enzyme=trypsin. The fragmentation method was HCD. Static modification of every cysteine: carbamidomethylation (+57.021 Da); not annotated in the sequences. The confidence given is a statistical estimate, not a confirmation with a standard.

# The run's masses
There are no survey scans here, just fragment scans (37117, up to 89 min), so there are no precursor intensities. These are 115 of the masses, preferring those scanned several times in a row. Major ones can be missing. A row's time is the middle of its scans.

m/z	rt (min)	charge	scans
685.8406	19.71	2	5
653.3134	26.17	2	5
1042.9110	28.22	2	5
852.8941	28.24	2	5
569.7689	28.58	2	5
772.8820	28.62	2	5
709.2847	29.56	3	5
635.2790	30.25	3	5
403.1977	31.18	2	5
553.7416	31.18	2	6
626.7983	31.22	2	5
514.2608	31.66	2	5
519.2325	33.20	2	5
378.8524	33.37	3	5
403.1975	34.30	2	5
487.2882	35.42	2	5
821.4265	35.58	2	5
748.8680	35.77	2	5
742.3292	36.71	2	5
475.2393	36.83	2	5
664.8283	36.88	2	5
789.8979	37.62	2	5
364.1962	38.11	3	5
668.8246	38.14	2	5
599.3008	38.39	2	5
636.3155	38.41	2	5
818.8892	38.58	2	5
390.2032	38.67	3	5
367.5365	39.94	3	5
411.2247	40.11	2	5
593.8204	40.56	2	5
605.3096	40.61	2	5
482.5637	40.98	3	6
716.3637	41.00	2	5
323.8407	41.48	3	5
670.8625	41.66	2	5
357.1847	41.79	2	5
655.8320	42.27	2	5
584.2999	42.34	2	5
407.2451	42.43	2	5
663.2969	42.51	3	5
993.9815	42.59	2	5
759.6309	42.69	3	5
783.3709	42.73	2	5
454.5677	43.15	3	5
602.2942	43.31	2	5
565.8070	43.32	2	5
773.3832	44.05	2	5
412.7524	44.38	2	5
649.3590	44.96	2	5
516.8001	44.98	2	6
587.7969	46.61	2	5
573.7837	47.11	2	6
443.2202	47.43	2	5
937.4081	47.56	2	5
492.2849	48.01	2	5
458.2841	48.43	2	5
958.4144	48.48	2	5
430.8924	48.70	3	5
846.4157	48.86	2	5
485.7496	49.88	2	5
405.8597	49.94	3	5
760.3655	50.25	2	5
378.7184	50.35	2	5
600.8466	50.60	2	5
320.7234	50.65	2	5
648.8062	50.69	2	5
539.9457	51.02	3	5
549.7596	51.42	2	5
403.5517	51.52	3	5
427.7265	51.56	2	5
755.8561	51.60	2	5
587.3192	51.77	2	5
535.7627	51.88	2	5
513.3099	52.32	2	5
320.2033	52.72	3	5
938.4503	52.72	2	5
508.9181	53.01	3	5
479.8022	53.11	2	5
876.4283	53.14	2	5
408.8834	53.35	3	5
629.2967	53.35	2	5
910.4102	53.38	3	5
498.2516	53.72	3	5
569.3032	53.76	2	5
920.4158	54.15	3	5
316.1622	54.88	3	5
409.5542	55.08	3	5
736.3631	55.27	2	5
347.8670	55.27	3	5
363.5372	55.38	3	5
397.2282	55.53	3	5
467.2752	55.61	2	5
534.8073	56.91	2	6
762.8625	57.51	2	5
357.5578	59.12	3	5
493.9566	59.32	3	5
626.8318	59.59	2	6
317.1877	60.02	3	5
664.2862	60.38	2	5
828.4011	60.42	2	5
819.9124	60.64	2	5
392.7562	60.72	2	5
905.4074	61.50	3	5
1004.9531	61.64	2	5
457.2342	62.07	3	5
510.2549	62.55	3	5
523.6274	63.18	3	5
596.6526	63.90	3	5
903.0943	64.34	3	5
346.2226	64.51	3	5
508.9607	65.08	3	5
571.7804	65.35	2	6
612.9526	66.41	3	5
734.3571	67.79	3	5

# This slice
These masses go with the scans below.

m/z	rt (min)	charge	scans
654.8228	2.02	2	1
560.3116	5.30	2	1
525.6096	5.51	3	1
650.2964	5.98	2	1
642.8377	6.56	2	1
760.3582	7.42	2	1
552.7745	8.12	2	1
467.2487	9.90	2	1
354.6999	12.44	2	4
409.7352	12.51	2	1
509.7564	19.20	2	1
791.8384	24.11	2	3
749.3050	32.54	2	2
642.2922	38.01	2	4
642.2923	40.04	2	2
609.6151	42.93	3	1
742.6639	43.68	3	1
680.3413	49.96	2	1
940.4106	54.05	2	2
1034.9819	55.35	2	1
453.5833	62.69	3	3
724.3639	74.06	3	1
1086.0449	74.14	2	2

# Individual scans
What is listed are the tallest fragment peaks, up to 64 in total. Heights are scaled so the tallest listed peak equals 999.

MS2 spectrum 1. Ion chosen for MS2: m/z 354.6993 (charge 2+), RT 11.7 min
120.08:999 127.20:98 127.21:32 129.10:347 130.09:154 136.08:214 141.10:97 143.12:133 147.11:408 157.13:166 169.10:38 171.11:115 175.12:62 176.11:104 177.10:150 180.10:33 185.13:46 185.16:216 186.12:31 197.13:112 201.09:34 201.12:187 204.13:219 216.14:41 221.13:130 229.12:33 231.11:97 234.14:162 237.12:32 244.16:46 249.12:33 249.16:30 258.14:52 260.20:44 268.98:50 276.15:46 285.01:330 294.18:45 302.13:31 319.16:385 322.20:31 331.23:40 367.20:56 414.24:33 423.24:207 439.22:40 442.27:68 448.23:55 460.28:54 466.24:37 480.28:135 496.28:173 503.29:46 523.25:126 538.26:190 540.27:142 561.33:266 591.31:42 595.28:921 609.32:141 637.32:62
Sequences that fit: no confident match

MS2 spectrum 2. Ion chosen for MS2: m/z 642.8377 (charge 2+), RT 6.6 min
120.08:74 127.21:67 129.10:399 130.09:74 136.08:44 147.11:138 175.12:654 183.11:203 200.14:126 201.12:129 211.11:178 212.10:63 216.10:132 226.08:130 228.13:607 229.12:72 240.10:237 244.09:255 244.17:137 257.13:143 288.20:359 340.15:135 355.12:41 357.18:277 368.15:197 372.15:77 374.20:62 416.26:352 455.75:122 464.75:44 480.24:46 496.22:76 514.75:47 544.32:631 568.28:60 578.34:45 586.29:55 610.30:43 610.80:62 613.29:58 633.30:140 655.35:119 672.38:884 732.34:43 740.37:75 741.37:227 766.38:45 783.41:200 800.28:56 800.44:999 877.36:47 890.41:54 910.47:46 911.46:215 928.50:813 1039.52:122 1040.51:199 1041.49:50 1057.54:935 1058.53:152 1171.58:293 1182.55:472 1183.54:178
Sequences that fit:
* INEQQQQQLR [99%]
Fragment assignments: {"y1": 175.12, "y2": 288.20, "y3": 416.26, "y4": 544.32, "y5": 672.38, "y6": 800.44, "y7": 928.50, "y7++": 464.75, "y8": 1057.54, "y9": 1171.58, "y9++": 586.29, "b2": 228.13, "b3": 357.18, "b5": 613.29, "y5-NH3": 655.35, "y6-NH3": 783.41, "y7-NH3": 911.46, "y8-H2O": 1039.52, "y8-NH3": 1040.51, "b2-NH3": 211.11, "b3-NH3": 340.15, "a2": 200.14, "int. NE-CO": 216.10, "int. NE-H2O": 226.08, "int. NE": 244.09, "int. QQ": 257.13}

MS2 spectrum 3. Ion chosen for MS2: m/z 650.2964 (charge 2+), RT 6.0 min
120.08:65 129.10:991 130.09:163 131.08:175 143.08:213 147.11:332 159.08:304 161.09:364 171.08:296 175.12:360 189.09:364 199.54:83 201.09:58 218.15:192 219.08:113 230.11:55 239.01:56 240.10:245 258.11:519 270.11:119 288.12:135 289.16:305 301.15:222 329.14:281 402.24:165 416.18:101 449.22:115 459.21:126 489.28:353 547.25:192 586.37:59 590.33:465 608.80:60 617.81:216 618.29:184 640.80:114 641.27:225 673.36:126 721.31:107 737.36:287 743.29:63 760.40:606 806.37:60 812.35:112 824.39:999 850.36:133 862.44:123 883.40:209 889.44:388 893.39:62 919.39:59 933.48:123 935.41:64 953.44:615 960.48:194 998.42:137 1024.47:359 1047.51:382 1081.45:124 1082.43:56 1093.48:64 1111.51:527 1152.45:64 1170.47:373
Sequences that fit:
* STSAESM[Oxidation]TSLNR [99%]
Fragment assignments: {"y1": 175.12, "y2": 289.16, "y3": 402.24, "y4": 489.28, "y5": 590.33, "y6": 737.36, "y7": 824.39, "y8": 953.44, "y9": 1024.47, "y10": 1111.51, "b2": 189.09, "y6-CH4SO": 673.36, "y7-CH4SO": 760.40, "y7-H2O": 806.37, "y8-CH4SO": 889.44, "y9-CH4SO": 960.48, "y10-CH4SO": 1047.51, "y10-H2O++": 547.25, "b2-H2O": 171.08, "b3-H2O": 258.11, "b4-H2O": 329.14, "a2": 161.09, "parent-CH4SO++": 618.29, "int. SA-CO": 131.08, "int. SA": 159.08, "int. AE": 201.09, "int. SAE-H2O": 270.11, "int. SAE": 288.12}

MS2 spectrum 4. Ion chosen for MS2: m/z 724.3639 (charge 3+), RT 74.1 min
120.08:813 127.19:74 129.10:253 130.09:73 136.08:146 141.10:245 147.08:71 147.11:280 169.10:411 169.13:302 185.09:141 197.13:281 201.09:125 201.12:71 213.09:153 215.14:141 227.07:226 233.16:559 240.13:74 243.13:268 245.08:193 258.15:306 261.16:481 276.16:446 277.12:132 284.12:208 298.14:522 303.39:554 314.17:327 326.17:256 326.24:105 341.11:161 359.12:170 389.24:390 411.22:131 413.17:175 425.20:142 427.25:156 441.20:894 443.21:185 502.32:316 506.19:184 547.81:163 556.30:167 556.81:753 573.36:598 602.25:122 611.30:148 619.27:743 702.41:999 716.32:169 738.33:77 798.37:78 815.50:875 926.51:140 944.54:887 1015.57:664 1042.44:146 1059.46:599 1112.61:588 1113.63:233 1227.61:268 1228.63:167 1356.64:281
Sequences that fit:
* LFENDPVEDPAEIEALIEK [99%]
Fragment assignments: {"y1": 147.11, "y2": 276.16, "y3": 389.24, "y4": 502.32, "y5": 573.36, "y6": 702.41, "y8": 944.54, "y9": 1015.57, "y10": 1112.61, "y10++": 556.81, "b2": 261.16, "b5": 619.27, "b6": 716.32, "b9": 1059.46, "y1-H2O": 129.10, "y1-NH3": 130.09, "y2-H2O": 258.15, "y8-H2O": 926.51, "y10-H2O++": 547.81, "b5-NH3": 602.25, "b7-NH3": 798.37, "b9-NH3": 1042.44, "a2": 233.16, "int. PA-CO": 141.10, "int. PA": 169.10, "int. PV-CO": 169.13, "int. DP-CO": 185.09, "int. PV": 197.13, "int. AE": 201.09, "int. DP": 213.09, "int. EI-CO": 215.14, "int. ED-H2O": 227.07, "int. EI": 243.13, "int. ED": 245.08, "int. FE": 277.12, "int. DPA": 284.12, "int. PAE": 298.14, "int. AEI": 314.17, "int. PVE": 326.17, "int. END-H2O": 341.11, "int. END": 359.12, "int. EDPA": 413.17, "int. IEAL": 427.25, "int. DPVE": 441.20, "int. AEIE": 443.21, "int. FEND": 506.19, "int. PAEIEA": 611.30, "F immonium": 120.08}

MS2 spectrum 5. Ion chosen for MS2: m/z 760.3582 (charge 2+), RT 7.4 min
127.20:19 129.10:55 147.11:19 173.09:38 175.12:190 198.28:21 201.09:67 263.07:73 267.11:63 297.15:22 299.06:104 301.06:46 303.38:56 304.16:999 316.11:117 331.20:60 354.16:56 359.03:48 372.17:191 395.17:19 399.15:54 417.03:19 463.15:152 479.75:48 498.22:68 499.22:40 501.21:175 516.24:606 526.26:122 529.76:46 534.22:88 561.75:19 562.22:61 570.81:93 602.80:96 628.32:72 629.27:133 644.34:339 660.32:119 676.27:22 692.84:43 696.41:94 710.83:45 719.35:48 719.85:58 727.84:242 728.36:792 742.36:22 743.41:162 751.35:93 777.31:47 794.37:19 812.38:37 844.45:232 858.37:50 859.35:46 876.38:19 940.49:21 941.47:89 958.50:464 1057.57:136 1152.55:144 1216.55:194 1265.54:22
Sequences that fit:
* AEDM[Oxidation]VNTVKPDER [99%]
Fragment assignments: {"y1": 175.12, "y2": 304.16, "y4": 516.24, "y5": 644.34, "y6": 743.41, "y7": 844.45, "y8": 958.50, "y8++": 479.75, "y9": 1057.57, "y10++": 602.80, "y11++": 660.32, "b2": 201.09, "b3": 316.11, "b4": 463.15, "b5": 562.22, "b6": 676.27, "b7": 777.31, "b8": 876.38, "b11": 1216.55, "y4-NH3": 499.22, "y8-H2O": 940.49, "y8-NH3": 941.47, "y10-CH4SO++": 570.81, "y11-CH4SO++": 628.32, "b4-CH4SO": 399.15, "b5-CH4SO": 498.22, "b8-CH4SO": 812.38, "b8-H2O": 858.37, "b8-NH3": 859.35, "a2": 173.09, "a5": 534.22, "parent-CH4SO++": 728.36, "parent-H2O++": 751.35, "int. DM[Oxidation]": 263.07}

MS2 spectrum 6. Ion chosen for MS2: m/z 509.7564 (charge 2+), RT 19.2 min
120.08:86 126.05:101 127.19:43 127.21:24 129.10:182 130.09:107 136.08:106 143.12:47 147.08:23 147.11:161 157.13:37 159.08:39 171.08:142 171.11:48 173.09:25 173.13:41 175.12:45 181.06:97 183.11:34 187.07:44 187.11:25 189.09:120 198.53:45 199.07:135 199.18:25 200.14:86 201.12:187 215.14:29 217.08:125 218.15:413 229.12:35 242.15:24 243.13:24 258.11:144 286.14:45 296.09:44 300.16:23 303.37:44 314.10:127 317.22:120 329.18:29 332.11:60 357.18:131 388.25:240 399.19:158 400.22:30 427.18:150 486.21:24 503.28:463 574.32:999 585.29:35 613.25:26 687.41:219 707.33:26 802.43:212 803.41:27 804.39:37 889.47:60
Sequences that fit:
* ESDLADAVAK [99%]
Fragment assignments: {"y1": 147.11, "y2": 218.15, "y3": 317.22, "y4": 388.25, "y5": 503.28, "y6": 574.32, "y7": 687.41, "y8": 802.43, "y9": 889.47, "b2": 217.08, "b3": 332.11, "y1-H2O": 129.10, "y1-NH3": 130.09, "y2-H2O": 200.14, "y2-NH3": 201.12, "b2-H2O": 199.07, "b3-H2O": 314.10, "b4-H2O": 427.18, "b6-H2O": 613.25, "a2": 189.09, "int. AV-CO": 143.12, "int. AD-CO": 159.08, "int. AV": 171.11, "int. AD": 187.07, "int. DL": 229.12, "int. AVA": 242.15, "int. ADA": 258.11, "int. DAV": 286.14, "int. DLA": 300.16, "int. ADAV": 357.18}

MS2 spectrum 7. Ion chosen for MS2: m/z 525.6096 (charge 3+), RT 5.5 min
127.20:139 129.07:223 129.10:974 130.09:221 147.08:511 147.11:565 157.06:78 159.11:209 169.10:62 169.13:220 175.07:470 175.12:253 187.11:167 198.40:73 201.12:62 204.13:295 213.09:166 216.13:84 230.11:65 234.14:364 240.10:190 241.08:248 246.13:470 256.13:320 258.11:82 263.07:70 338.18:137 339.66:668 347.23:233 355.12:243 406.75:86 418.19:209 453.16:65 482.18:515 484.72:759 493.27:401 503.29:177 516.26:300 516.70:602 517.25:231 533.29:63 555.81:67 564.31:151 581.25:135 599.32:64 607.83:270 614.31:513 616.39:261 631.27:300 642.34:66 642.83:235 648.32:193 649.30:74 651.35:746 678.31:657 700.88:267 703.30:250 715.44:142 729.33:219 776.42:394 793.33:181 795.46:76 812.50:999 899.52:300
Sequences that fit:
* SSVSSNNSPVLNNKK [99%]
Fragment assignments: {"y1": 147.11, "y4": 503.29, "y5": 616.39, "y6": 715.44, "y7": 812.50, "y7++": 406.75, "y8": 899.52, "y10++": 564.31, "y11++": 607.83, "y12++": 651.35, "y13++": 700.88, "b2": 175.07, "y1-H2O": 129.10, "y1-NH3": 130.09, "y7-NH3": 795.46, "y10-NH3++": 555.81, "y11-NH3++": 599.32, "y12-H2O++": 642.34, "y12-NH3++": 642.83, "b2-H2O": 157.06, "b3-H2O": 256.13, "a2": 147.08}

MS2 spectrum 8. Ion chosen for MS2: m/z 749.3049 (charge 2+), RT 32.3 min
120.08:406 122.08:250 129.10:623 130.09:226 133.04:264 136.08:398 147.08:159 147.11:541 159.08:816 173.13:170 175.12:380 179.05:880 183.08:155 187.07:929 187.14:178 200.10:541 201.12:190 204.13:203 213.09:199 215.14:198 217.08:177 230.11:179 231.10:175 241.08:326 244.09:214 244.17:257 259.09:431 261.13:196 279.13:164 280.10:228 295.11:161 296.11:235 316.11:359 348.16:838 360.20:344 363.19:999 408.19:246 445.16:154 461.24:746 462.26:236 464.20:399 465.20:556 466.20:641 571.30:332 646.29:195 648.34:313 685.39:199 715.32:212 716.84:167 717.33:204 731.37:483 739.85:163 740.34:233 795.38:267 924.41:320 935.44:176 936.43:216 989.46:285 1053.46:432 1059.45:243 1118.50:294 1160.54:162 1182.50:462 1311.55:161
Sequences that fit:
* DAEEEEM[Oxidation]WVSEK [99%]
Fragment assignments: {"y1": 147.11, "y3": 363.19, "y4": 462.26, "y5": 648.34, "y6": 795.38, "y7": 924.41, "y8": 1053.46, "y9": 1182.50, "y10": 1311.55, "b2": 187.07, "b3": 316.11, "b4": 445.16, "y1-H2O": 129.10, "y1-NH3": 130.09, "y6-CH4SO": 731.37, "y8-CH4SO": 989.46, "y9-CH4SO": 1118.50, "a2": 159.08}

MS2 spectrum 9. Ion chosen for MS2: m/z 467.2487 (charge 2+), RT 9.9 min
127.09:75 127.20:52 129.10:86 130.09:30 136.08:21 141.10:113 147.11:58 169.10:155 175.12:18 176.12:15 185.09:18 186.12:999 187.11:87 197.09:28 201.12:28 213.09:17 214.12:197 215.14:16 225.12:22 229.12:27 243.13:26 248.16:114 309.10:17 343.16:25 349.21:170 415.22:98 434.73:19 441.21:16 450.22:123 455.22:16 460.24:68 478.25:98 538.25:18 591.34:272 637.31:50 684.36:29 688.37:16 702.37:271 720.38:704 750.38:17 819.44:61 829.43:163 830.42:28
Sequences that fit:
* NVELETTK [99%]
Fragment assignments: {"y1": 147.11, "y2": 248.16, "y3": 349.21, "y4": 478.25, "y5": 591.34, "y6": 720.38, "y7": 819.44, "b2": 214.12, "b3": 343.16, "y1-H2O": 129.10, "y1-NH3": 130.09, "y4-H2O": 460.24, "y6-H2O": 702.37, "b2-NH3": 197.09, "a2": 186.12, "int. VE-CO": 201.12, "int. EL-CO": 215.14, "int. EL-H2O": 225.12, "int. VE": 229.12, "int. EL": 243.13}

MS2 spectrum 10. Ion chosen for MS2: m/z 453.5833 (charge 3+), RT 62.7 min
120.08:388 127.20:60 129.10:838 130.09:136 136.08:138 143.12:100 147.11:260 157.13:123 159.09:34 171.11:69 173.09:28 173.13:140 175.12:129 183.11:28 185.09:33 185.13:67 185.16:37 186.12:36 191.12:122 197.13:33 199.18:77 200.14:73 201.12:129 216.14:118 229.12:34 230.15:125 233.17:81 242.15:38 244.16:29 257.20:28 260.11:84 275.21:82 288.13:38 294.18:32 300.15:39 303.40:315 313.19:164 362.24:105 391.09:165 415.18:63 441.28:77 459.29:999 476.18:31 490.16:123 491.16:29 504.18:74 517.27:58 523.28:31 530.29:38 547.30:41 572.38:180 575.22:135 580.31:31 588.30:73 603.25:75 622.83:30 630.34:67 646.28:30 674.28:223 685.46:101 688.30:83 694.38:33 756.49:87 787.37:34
Sequences that fit:
* VCDDIAIIPSKK [99%]
Fragment assignments: {"y1": 147.11, "y2": 275.21, "y3": 362.24, "y4": 459.29, "y4++": 230.15, "y5": 572.38, "y6": 685.46, "y7": 756.49, "y11++": 630.34, "b2": 260.11, "b4": 490.16, "b5": 603.25, "b6": 674.28, "b7": 787.37, "y1-H2O": 129.10, "y1-NH3": 130.09, "y2-H2O": 257.20, "y4-H2O": 441.28, "a6": 646.28, "int. DIA": 300.15, "int. PSK": 313.19, "int. CDD": 391.09, "int. DDIA": 415.18, "int. CDDI": 504.18}

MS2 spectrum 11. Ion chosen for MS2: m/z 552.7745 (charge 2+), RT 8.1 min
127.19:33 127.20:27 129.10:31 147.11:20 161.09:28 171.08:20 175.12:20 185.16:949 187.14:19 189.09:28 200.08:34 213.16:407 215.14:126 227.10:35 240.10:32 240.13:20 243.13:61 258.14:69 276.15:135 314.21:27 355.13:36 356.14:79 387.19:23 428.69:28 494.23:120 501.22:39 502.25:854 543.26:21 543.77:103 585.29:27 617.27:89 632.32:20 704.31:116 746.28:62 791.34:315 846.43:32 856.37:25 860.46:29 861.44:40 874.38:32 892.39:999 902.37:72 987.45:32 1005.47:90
Sequences that fit:
* VLTSSDPEEK [99%]
Fragment assignments: {"y1": 147.11, "y2": 276.15, "y4": 502.25, "y6": 704.31, "y7": 791.34, "y8": 892.39, "y9": 1005.47, "b2": 213.16, "b3": 314.21, "y1-H2O": 129.10, "y2-H2O": 258.14, "y8-H2O": 874.38, "y9-H2O++": 494.23, "b6-H2O": 585.29, "a2": 185.16, "parent-H2O++": 543.77, "int. TS-CO": 161.09, "int. TS-H2O": 171.08, "int. LT-CO": 187.14, "int. TS": 189.09, "int. LT": 215.14, "int. PE": 227.10, "int. PEE": 356.14}

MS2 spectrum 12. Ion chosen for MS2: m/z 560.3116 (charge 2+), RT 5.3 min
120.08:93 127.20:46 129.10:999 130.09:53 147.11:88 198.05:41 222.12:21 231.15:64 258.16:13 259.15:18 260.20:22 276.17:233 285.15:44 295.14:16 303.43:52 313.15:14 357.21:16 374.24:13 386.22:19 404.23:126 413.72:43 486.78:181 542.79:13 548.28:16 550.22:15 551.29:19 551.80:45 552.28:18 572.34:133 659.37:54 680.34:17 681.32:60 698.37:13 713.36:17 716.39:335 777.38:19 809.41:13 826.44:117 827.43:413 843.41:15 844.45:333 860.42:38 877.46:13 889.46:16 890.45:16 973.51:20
Sequences that fit:
* FKQGSPTNIK [99%]
Fragment assignments: {"y1": 147.11, "y2": 260.20, "y3": 374.24, "y5": 572.34, "y6": 659.37, "y7": 716.39, "y8": 844.45, "y9++": 486.78, "b2": 276.17, "b3": 404.23, "b5": 548.28, "b8": 860.42, "b9": 973.51, "y1-H2O": 129.10, "y1-NH3": 130.09, "y3-NH3": 357.21, "y8-H2O": 826.44, "y8-NH3": 827.43, "y8-H2O++": 413.72, "b2-H2O": 258.16, "b2-NH3": 259.15, "b3-H2O": 386.22, "b8-NH3": 843.41, "parent-NH3++": 551.80, "int. PTN-H2O": 295.14, "int. PTN": 313.15, "F immonium": 120.08}

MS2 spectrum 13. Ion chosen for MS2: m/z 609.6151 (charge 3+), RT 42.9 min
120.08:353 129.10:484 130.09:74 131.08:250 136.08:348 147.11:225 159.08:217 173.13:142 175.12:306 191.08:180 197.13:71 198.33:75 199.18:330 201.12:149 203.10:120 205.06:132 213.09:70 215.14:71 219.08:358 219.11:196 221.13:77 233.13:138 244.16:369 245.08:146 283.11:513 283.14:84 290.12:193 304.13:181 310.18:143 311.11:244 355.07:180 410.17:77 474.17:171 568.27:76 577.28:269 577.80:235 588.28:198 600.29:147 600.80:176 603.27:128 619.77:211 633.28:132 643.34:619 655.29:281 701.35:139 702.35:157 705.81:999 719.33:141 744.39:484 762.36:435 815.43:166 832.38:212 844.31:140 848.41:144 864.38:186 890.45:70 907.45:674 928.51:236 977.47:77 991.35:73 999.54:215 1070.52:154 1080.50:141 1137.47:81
Sequences that fit:
* VGM[Oxidation]ITATCESKEEAER [99%]
Fragment assignments: {"y1": 175.12, "y5": 633.28, "y7": 848.41, "y9": 1137.47, "y10++": 619.77, "y11++": 655.29, "y12++": 705.81, "y13++": 762.36, "y15++": 864.38, "b3": 304.13, "b8-H2O": 832.38, "a2": 129.10, "parent-CH4SO+++": 588.28}

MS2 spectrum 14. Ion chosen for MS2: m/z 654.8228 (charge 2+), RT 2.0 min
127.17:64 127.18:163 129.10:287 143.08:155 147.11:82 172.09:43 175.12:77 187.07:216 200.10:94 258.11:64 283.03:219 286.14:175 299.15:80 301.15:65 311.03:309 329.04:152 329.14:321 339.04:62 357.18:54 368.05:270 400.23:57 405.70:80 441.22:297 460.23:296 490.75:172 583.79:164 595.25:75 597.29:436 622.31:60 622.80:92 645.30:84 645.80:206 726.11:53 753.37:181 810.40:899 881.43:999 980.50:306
Sequences that fit:
* AAGEVAGGVHGNNR [99%]
Fragment assignments: {"y1": 175.12, "y4": 460.23, "y5": 597.29, "y7": 753.37, "y8": 810.40, "y8++": 405.70, "y9": 881.43, "y9++": 441.22, "y10": 980.50, "y10++": 490.75, "y12++": 583.79, "b2": 143.08, "b3": 200.10, "b4": 329.14, "a4": 301.15, "int. GE": 187.07, "int. AGE": 258.11, "int. GEV": 286.14, "int. AGEV": 357.18}

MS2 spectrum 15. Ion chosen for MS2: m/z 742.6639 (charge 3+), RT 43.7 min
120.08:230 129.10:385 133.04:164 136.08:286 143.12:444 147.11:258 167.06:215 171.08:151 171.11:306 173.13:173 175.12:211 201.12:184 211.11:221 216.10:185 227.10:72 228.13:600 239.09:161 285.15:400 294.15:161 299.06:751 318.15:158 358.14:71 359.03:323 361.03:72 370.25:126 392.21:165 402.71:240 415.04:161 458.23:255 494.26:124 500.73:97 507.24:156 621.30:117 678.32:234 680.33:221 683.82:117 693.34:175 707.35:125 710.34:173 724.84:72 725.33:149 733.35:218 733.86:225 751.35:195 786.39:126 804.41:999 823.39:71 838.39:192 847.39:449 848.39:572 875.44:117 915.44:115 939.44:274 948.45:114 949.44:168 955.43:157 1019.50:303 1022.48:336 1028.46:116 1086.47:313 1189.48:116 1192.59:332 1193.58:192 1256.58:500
Sequences that fit:
* GLM[Oxidation]TTCHAM[Oxidation]TASQPTVDGTSK [90%]
Fragment assignments: {"y1": 147.11, "y4": 392.21, "y5": 507.24, "y7": 707.35, "y8": 804.41, "y8++": 402.71, "y10": 1019.50, "b2": 171.11, "b3": 318.15, "y1-H2O": 129.10, "y8-H2O": 786.39, "y9-NH3": 915.44, "b11-H2O": 1189.48, "a2": 143.12, "C(cam) immonium": 133.04}

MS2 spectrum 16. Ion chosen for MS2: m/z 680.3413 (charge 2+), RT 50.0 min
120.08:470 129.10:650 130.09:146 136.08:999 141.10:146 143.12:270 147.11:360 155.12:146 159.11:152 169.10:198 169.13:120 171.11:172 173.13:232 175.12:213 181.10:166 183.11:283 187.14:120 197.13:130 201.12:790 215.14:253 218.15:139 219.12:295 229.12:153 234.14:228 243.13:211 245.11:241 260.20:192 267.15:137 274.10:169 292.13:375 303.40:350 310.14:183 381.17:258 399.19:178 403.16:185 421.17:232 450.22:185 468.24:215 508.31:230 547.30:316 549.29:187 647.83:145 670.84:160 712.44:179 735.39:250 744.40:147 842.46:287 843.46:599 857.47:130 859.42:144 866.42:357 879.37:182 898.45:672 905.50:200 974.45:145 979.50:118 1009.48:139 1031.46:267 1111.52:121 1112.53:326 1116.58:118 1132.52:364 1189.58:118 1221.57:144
Sequences that fit:
* GLYQYSVVTDSK [99%]
Fragment assignments: {"y1": 147.11, "y2": 234.14, "y4": 450.22, "y5": 549.29, "y7": 735.39, "y8": 898.45, "y10": 1189.58, "b2": 171.11, "y1-H2O": 129.10, "y1-NH3": 130.09, "y9-NH3": 1009.48, "a2": 143.12, "Y immonium": 136.08}

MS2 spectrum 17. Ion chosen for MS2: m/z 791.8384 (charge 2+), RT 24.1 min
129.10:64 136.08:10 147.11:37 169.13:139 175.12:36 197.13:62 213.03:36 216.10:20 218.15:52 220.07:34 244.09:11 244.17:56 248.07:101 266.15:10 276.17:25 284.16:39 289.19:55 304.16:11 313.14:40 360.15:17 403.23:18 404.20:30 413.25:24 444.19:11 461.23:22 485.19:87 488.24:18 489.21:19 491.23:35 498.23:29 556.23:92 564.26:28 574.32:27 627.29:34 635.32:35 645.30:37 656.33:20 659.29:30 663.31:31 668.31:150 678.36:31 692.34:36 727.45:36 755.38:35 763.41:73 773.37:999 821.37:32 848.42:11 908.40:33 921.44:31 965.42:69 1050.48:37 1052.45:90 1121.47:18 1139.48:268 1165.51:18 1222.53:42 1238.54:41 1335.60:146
Sequences that fit:
* SCPVSSGSGCISCPK [99%]
Fragment assignments: {"y1": 147.11, "y2": 244.17, "y4": 491.23, "y8": 908.40, "y9": 965.42, "y10": 1052.45, "y11": 1139.48, "y12": 1238.54, "y13": 1335.60, "y13++": 668.31, "b2": 248.07, "b4": 444.19, "y1-H2O": 129.10, "y11-H2O": 1121.47, "y13-H2O++": 659.29, "a2": 220.07, "int. PVS-H2O": 266.15, "int. PVS": 284.16}

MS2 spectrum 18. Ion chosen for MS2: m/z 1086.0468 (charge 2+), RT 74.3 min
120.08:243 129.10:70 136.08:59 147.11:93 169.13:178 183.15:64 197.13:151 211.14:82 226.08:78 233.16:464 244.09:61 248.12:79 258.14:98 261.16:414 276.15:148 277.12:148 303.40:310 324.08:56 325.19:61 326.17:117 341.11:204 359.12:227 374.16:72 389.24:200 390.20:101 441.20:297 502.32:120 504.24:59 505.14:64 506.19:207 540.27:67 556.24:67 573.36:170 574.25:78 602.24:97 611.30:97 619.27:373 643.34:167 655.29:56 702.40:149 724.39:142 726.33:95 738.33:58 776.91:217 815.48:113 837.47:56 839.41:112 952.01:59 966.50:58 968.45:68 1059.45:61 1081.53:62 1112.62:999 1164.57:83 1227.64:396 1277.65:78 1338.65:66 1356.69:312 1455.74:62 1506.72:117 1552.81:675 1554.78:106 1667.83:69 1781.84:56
Same neutral mass as scan 4, in a different charge state and at about the same time. The peaks in common include scan 4's b9, y1, y2, y3, y4, y5, y6 and y10.
Sequences that fit:
* LFENDPVEDPAEIEALIEK [99%]
Fragment assignments: {"y1": 147.11, "y2": 276.15, "y3": 389.24, "y4": 502.32, "y5": 573.36, "y6": 702.40, "y7": 815.48, "y10": 1112.62, "y11": 1227.64, "y12": 1356.69, "y14": 1552.81, "y14++": 776.91, "y15": 1667.83, "b2": 261.16, "b3": 390.20, "b4": 504.24, "b5": 619.27, "b9": 1059.45, "y1-H2O": 129.10, "y2-H2O": 258.14, "b5-NH3": 602.24, "a2": 233.16, "int. PV-CO": 169.13, "int. PV": 197.13, "int. EN-H2O": 226.08, "int. EN": 244.09, "int. FE": 277.12, "int. PVE": 326.17, "int. END-H2O": 341.11, "int. END": 359.12, "int. DPVE": 441.20, "int. FEND": 506.19, "int. PAEIE": 540.27, "int. PAEIEA": 611.30, "F immonium": 120.08}

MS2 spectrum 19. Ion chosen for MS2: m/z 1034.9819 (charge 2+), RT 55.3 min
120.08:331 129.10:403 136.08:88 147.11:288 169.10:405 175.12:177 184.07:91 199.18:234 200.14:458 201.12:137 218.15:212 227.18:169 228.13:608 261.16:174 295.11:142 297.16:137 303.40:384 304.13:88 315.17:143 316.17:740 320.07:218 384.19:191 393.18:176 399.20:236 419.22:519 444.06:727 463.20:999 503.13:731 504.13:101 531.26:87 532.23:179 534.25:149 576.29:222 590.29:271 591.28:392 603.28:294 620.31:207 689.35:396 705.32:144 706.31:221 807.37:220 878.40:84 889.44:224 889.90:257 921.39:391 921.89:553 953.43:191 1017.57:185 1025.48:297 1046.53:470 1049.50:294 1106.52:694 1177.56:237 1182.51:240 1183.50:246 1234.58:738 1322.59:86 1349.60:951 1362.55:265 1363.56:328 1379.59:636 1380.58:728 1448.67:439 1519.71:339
Sequences that fit: unknown
A peptide near this m/z would explain some peaks: NLSSFAVDGAGCTVNEEVAK (2+, m/z 1034.49): y1 147.11, y2 218.15, b2 228.13, b3 315.17, b6 620.31, y6 689.35, y9 1049.50, y10 1106.52, y11 1177.56, y12 1234.58, y13 1349.60, y14 1448.67, y15 1519.71

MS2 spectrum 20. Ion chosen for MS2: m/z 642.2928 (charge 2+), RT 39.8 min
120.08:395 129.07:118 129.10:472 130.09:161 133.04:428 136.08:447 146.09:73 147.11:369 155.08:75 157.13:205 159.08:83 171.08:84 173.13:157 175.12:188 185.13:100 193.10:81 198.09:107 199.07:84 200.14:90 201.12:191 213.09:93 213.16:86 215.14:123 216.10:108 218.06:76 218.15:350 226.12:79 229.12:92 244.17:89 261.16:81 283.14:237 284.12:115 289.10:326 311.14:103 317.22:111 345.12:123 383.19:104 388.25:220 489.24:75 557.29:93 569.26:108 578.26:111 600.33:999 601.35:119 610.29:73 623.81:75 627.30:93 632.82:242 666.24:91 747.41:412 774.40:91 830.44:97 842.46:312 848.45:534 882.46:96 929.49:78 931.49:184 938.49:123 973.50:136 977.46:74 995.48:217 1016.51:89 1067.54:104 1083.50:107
Sequences that fit:
* AGCM[Oxidation]TFPDAVAK [99%]
Fragment assignments: {"y1": 147.11, "y2": 218.15, "y3": 317.22, "y4": 388.25, "y6": 600.33, "y7": 747.41, "y8": 848.45, "y9": 995.48, "y10++": 578.26, "b2": 129.07, "b3": 289.10, "y1-H2O": 129.10, "y1-NH3": 130.09, "y2-H2O": 200.14, "y2-NH3": 201.12, "y8-H2O": 830.44, "y9-CH4SO": 931.49, "y9-H2O++": 489.24, "y10-H2O++": 569.26, "b6-H2O": 666.24, "parent-CH4SO++": 610.29, "int. PD": 213.09, "int. GC": 218.06, "int. PDA": 284.12, "int. PDAV": 383.19, "F immonium": 120.08, "C(cam) immonium": 133.04}

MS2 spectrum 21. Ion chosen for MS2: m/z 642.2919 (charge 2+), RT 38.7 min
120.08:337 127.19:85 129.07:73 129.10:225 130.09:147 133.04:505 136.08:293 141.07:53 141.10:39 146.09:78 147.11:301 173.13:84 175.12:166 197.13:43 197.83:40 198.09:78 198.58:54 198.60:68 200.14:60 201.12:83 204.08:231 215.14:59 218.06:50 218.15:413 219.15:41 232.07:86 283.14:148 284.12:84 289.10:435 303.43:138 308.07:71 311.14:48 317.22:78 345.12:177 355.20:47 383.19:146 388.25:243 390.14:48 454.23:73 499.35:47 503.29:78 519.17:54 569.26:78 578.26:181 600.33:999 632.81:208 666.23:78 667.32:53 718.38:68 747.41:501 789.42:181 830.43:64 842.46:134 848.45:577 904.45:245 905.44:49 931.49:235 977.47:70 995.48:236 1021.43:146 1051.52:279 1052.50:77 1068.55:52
Same precursor as scan 20. Shared peaks include scan 20's y2, y3, y4, y6, y7, y8, y9 and y10++.
Sequences that fit:
* AGCM[Oxidation]TFPDAVAK [99%]
Fragment assignments: {"y1": 147.11, "y2": 218.15, "y3": 317.22, "y4": 388.25, "y6": 600.33, "y7": 747.41, "y8": 848.45, "y9": 995.48, "y10++": 578.26, "b2": 129.07, "b3": 289.10, "y1-H2O": 129.10, "y1-NH3": 130.09, "y2-H2O": 200.14, "y2-NH3": 201.12, "y8-H2O": 830.43, "y9-CH4SO": 931.49, "y9-H2O": 977.47, "y10-H2O++": 569.26, "b5-H2O": 519.17, "b6-H2O": 666.23, "int. GC": 218.06, "int. PDA": 284.12, "int. CM[Oxidation]": 308.07, "int. PDAV": 383.19, "int. PDAVA": 454.23, "F immonium": 120.08, "C(cam) immonium": 133.04, "y2 13C": 219.15}

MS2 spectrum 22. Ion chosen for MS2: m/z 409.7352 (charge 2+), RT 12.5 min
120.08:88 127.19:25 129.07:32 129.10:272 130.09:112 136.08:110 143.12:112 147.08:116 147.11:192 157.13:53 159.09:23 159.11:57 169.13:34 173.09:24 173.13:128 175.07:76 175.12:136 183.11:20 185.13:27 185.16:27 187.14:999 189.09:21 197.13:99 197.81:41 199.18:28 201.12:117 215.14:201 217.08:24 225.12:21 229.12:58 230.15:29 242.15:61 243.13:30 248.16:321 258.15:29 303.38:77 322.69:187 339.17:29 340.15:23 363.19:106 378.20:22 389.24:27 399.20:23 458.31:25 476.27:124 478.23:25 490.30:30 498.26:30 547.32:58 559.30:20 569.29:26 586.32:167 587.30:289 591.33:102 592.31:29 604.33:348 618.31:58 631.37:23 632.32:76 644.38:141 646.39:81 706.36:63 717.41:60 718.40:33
Sequences that fit:
* TLQIDTK [95%]
Fragment assignments: {"y1": 147.11, "y2": 248.16, "y3": 363.19, "y4": 476.27, "y5": 604.33, "y6": 717.41, "b2": 215.14, "y1-H2O": 129.10, "y1-NH3": 130.09, "y2-H2O": 230.15, "y5-H2O": 586.32, "y5-NH3": 587.30, "b2-H2O": 197.13, "a2": 187.14, "int. DT-CO": 189.09, "int. ID-CO": 201.12, "int. DT": 217.08, "int. ID": 229.12, "int. LQ": 242.15}

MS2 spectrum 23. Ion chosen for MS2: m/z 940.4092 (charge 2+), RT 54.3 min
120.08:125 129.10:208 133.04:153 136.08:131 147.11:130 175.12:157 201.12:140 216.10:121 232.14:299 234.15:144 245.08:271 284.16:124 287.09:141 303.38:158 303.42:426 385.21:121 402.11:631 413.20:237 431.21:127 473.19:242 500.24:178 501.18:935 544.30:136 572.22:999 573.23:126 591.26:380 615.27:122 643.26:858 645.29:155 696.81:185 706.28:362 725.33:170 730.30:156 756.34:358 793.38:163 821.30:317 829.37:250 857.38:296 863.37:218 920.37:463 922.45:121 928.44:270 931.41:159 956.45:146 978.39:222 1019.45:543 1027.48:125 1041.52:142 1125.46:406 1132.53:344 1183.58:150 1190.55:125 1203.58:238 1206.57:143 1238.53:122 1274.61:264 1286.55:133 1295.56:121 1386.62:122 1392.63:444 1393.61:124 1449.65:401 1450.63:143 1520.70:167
Sequences that fit:
* AGACAGPGLFDCQDIDGR [99%]
Fragment assignments: {"y1": 175.12, "y2": 232.14, "y7": 863.37, "y8": 978.39, "y9": 1125.46, "y10": 1238.53, "y11": 1295.56, "y12": 1392.63, "y12++": 696.81, "y13": 1449.65, "y13++": 725.33, "y14": 1520.70, "parent-H2O++": 931.41, "F immonium": 120.08, "C(cam) immonium": 133.04}

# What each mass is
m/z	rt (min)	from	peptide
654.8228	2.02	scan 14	AAGEVAGGVHGNNR
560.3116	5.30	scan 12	FKQGSPTNIK
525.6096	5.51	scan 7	SSVSSNNSPVLNNKK
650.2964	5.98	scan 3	STSAESM[Oxidation]TSLNR
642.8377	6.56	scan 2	INEQQQQQLR
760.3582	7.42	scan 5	AEDM[Oxidation]VNTVKPDER
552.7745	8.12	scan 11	VLTSSDPEEK
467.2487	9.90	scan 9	NVELETTK
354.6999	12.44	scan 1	unknown
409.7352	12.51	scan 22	TLQIDTK
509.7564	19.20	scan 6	ESDLADAVAK
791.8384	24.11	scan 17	SCPVSSGSGCISCPK
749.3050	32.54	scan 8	DAEEEEM[Oxidation]WVSEK
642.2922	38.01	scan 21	AGCM[Oxidation]TFPDAVAK
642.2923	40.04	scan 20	AGCM[Oxidation]TFPDAVAK
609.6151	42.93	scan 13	VGM[Oxidation]ITATCESKEEAER
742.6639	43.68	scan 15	GLM[Oxidation]TTCHAM[Oxidation]TASQPTVDGTSK
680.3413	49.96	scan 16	GLYQYSVVTDSK
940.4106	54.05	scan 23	AGACAGPGLFDCQDIDGR
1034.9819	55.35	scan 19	unknown
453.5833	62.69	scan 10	VCDDIAIIPSKK
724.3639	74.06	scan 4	LFENDPVEDPAEIEALIEK
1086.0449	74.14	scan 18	LFENDPVEDPAEIEALIEK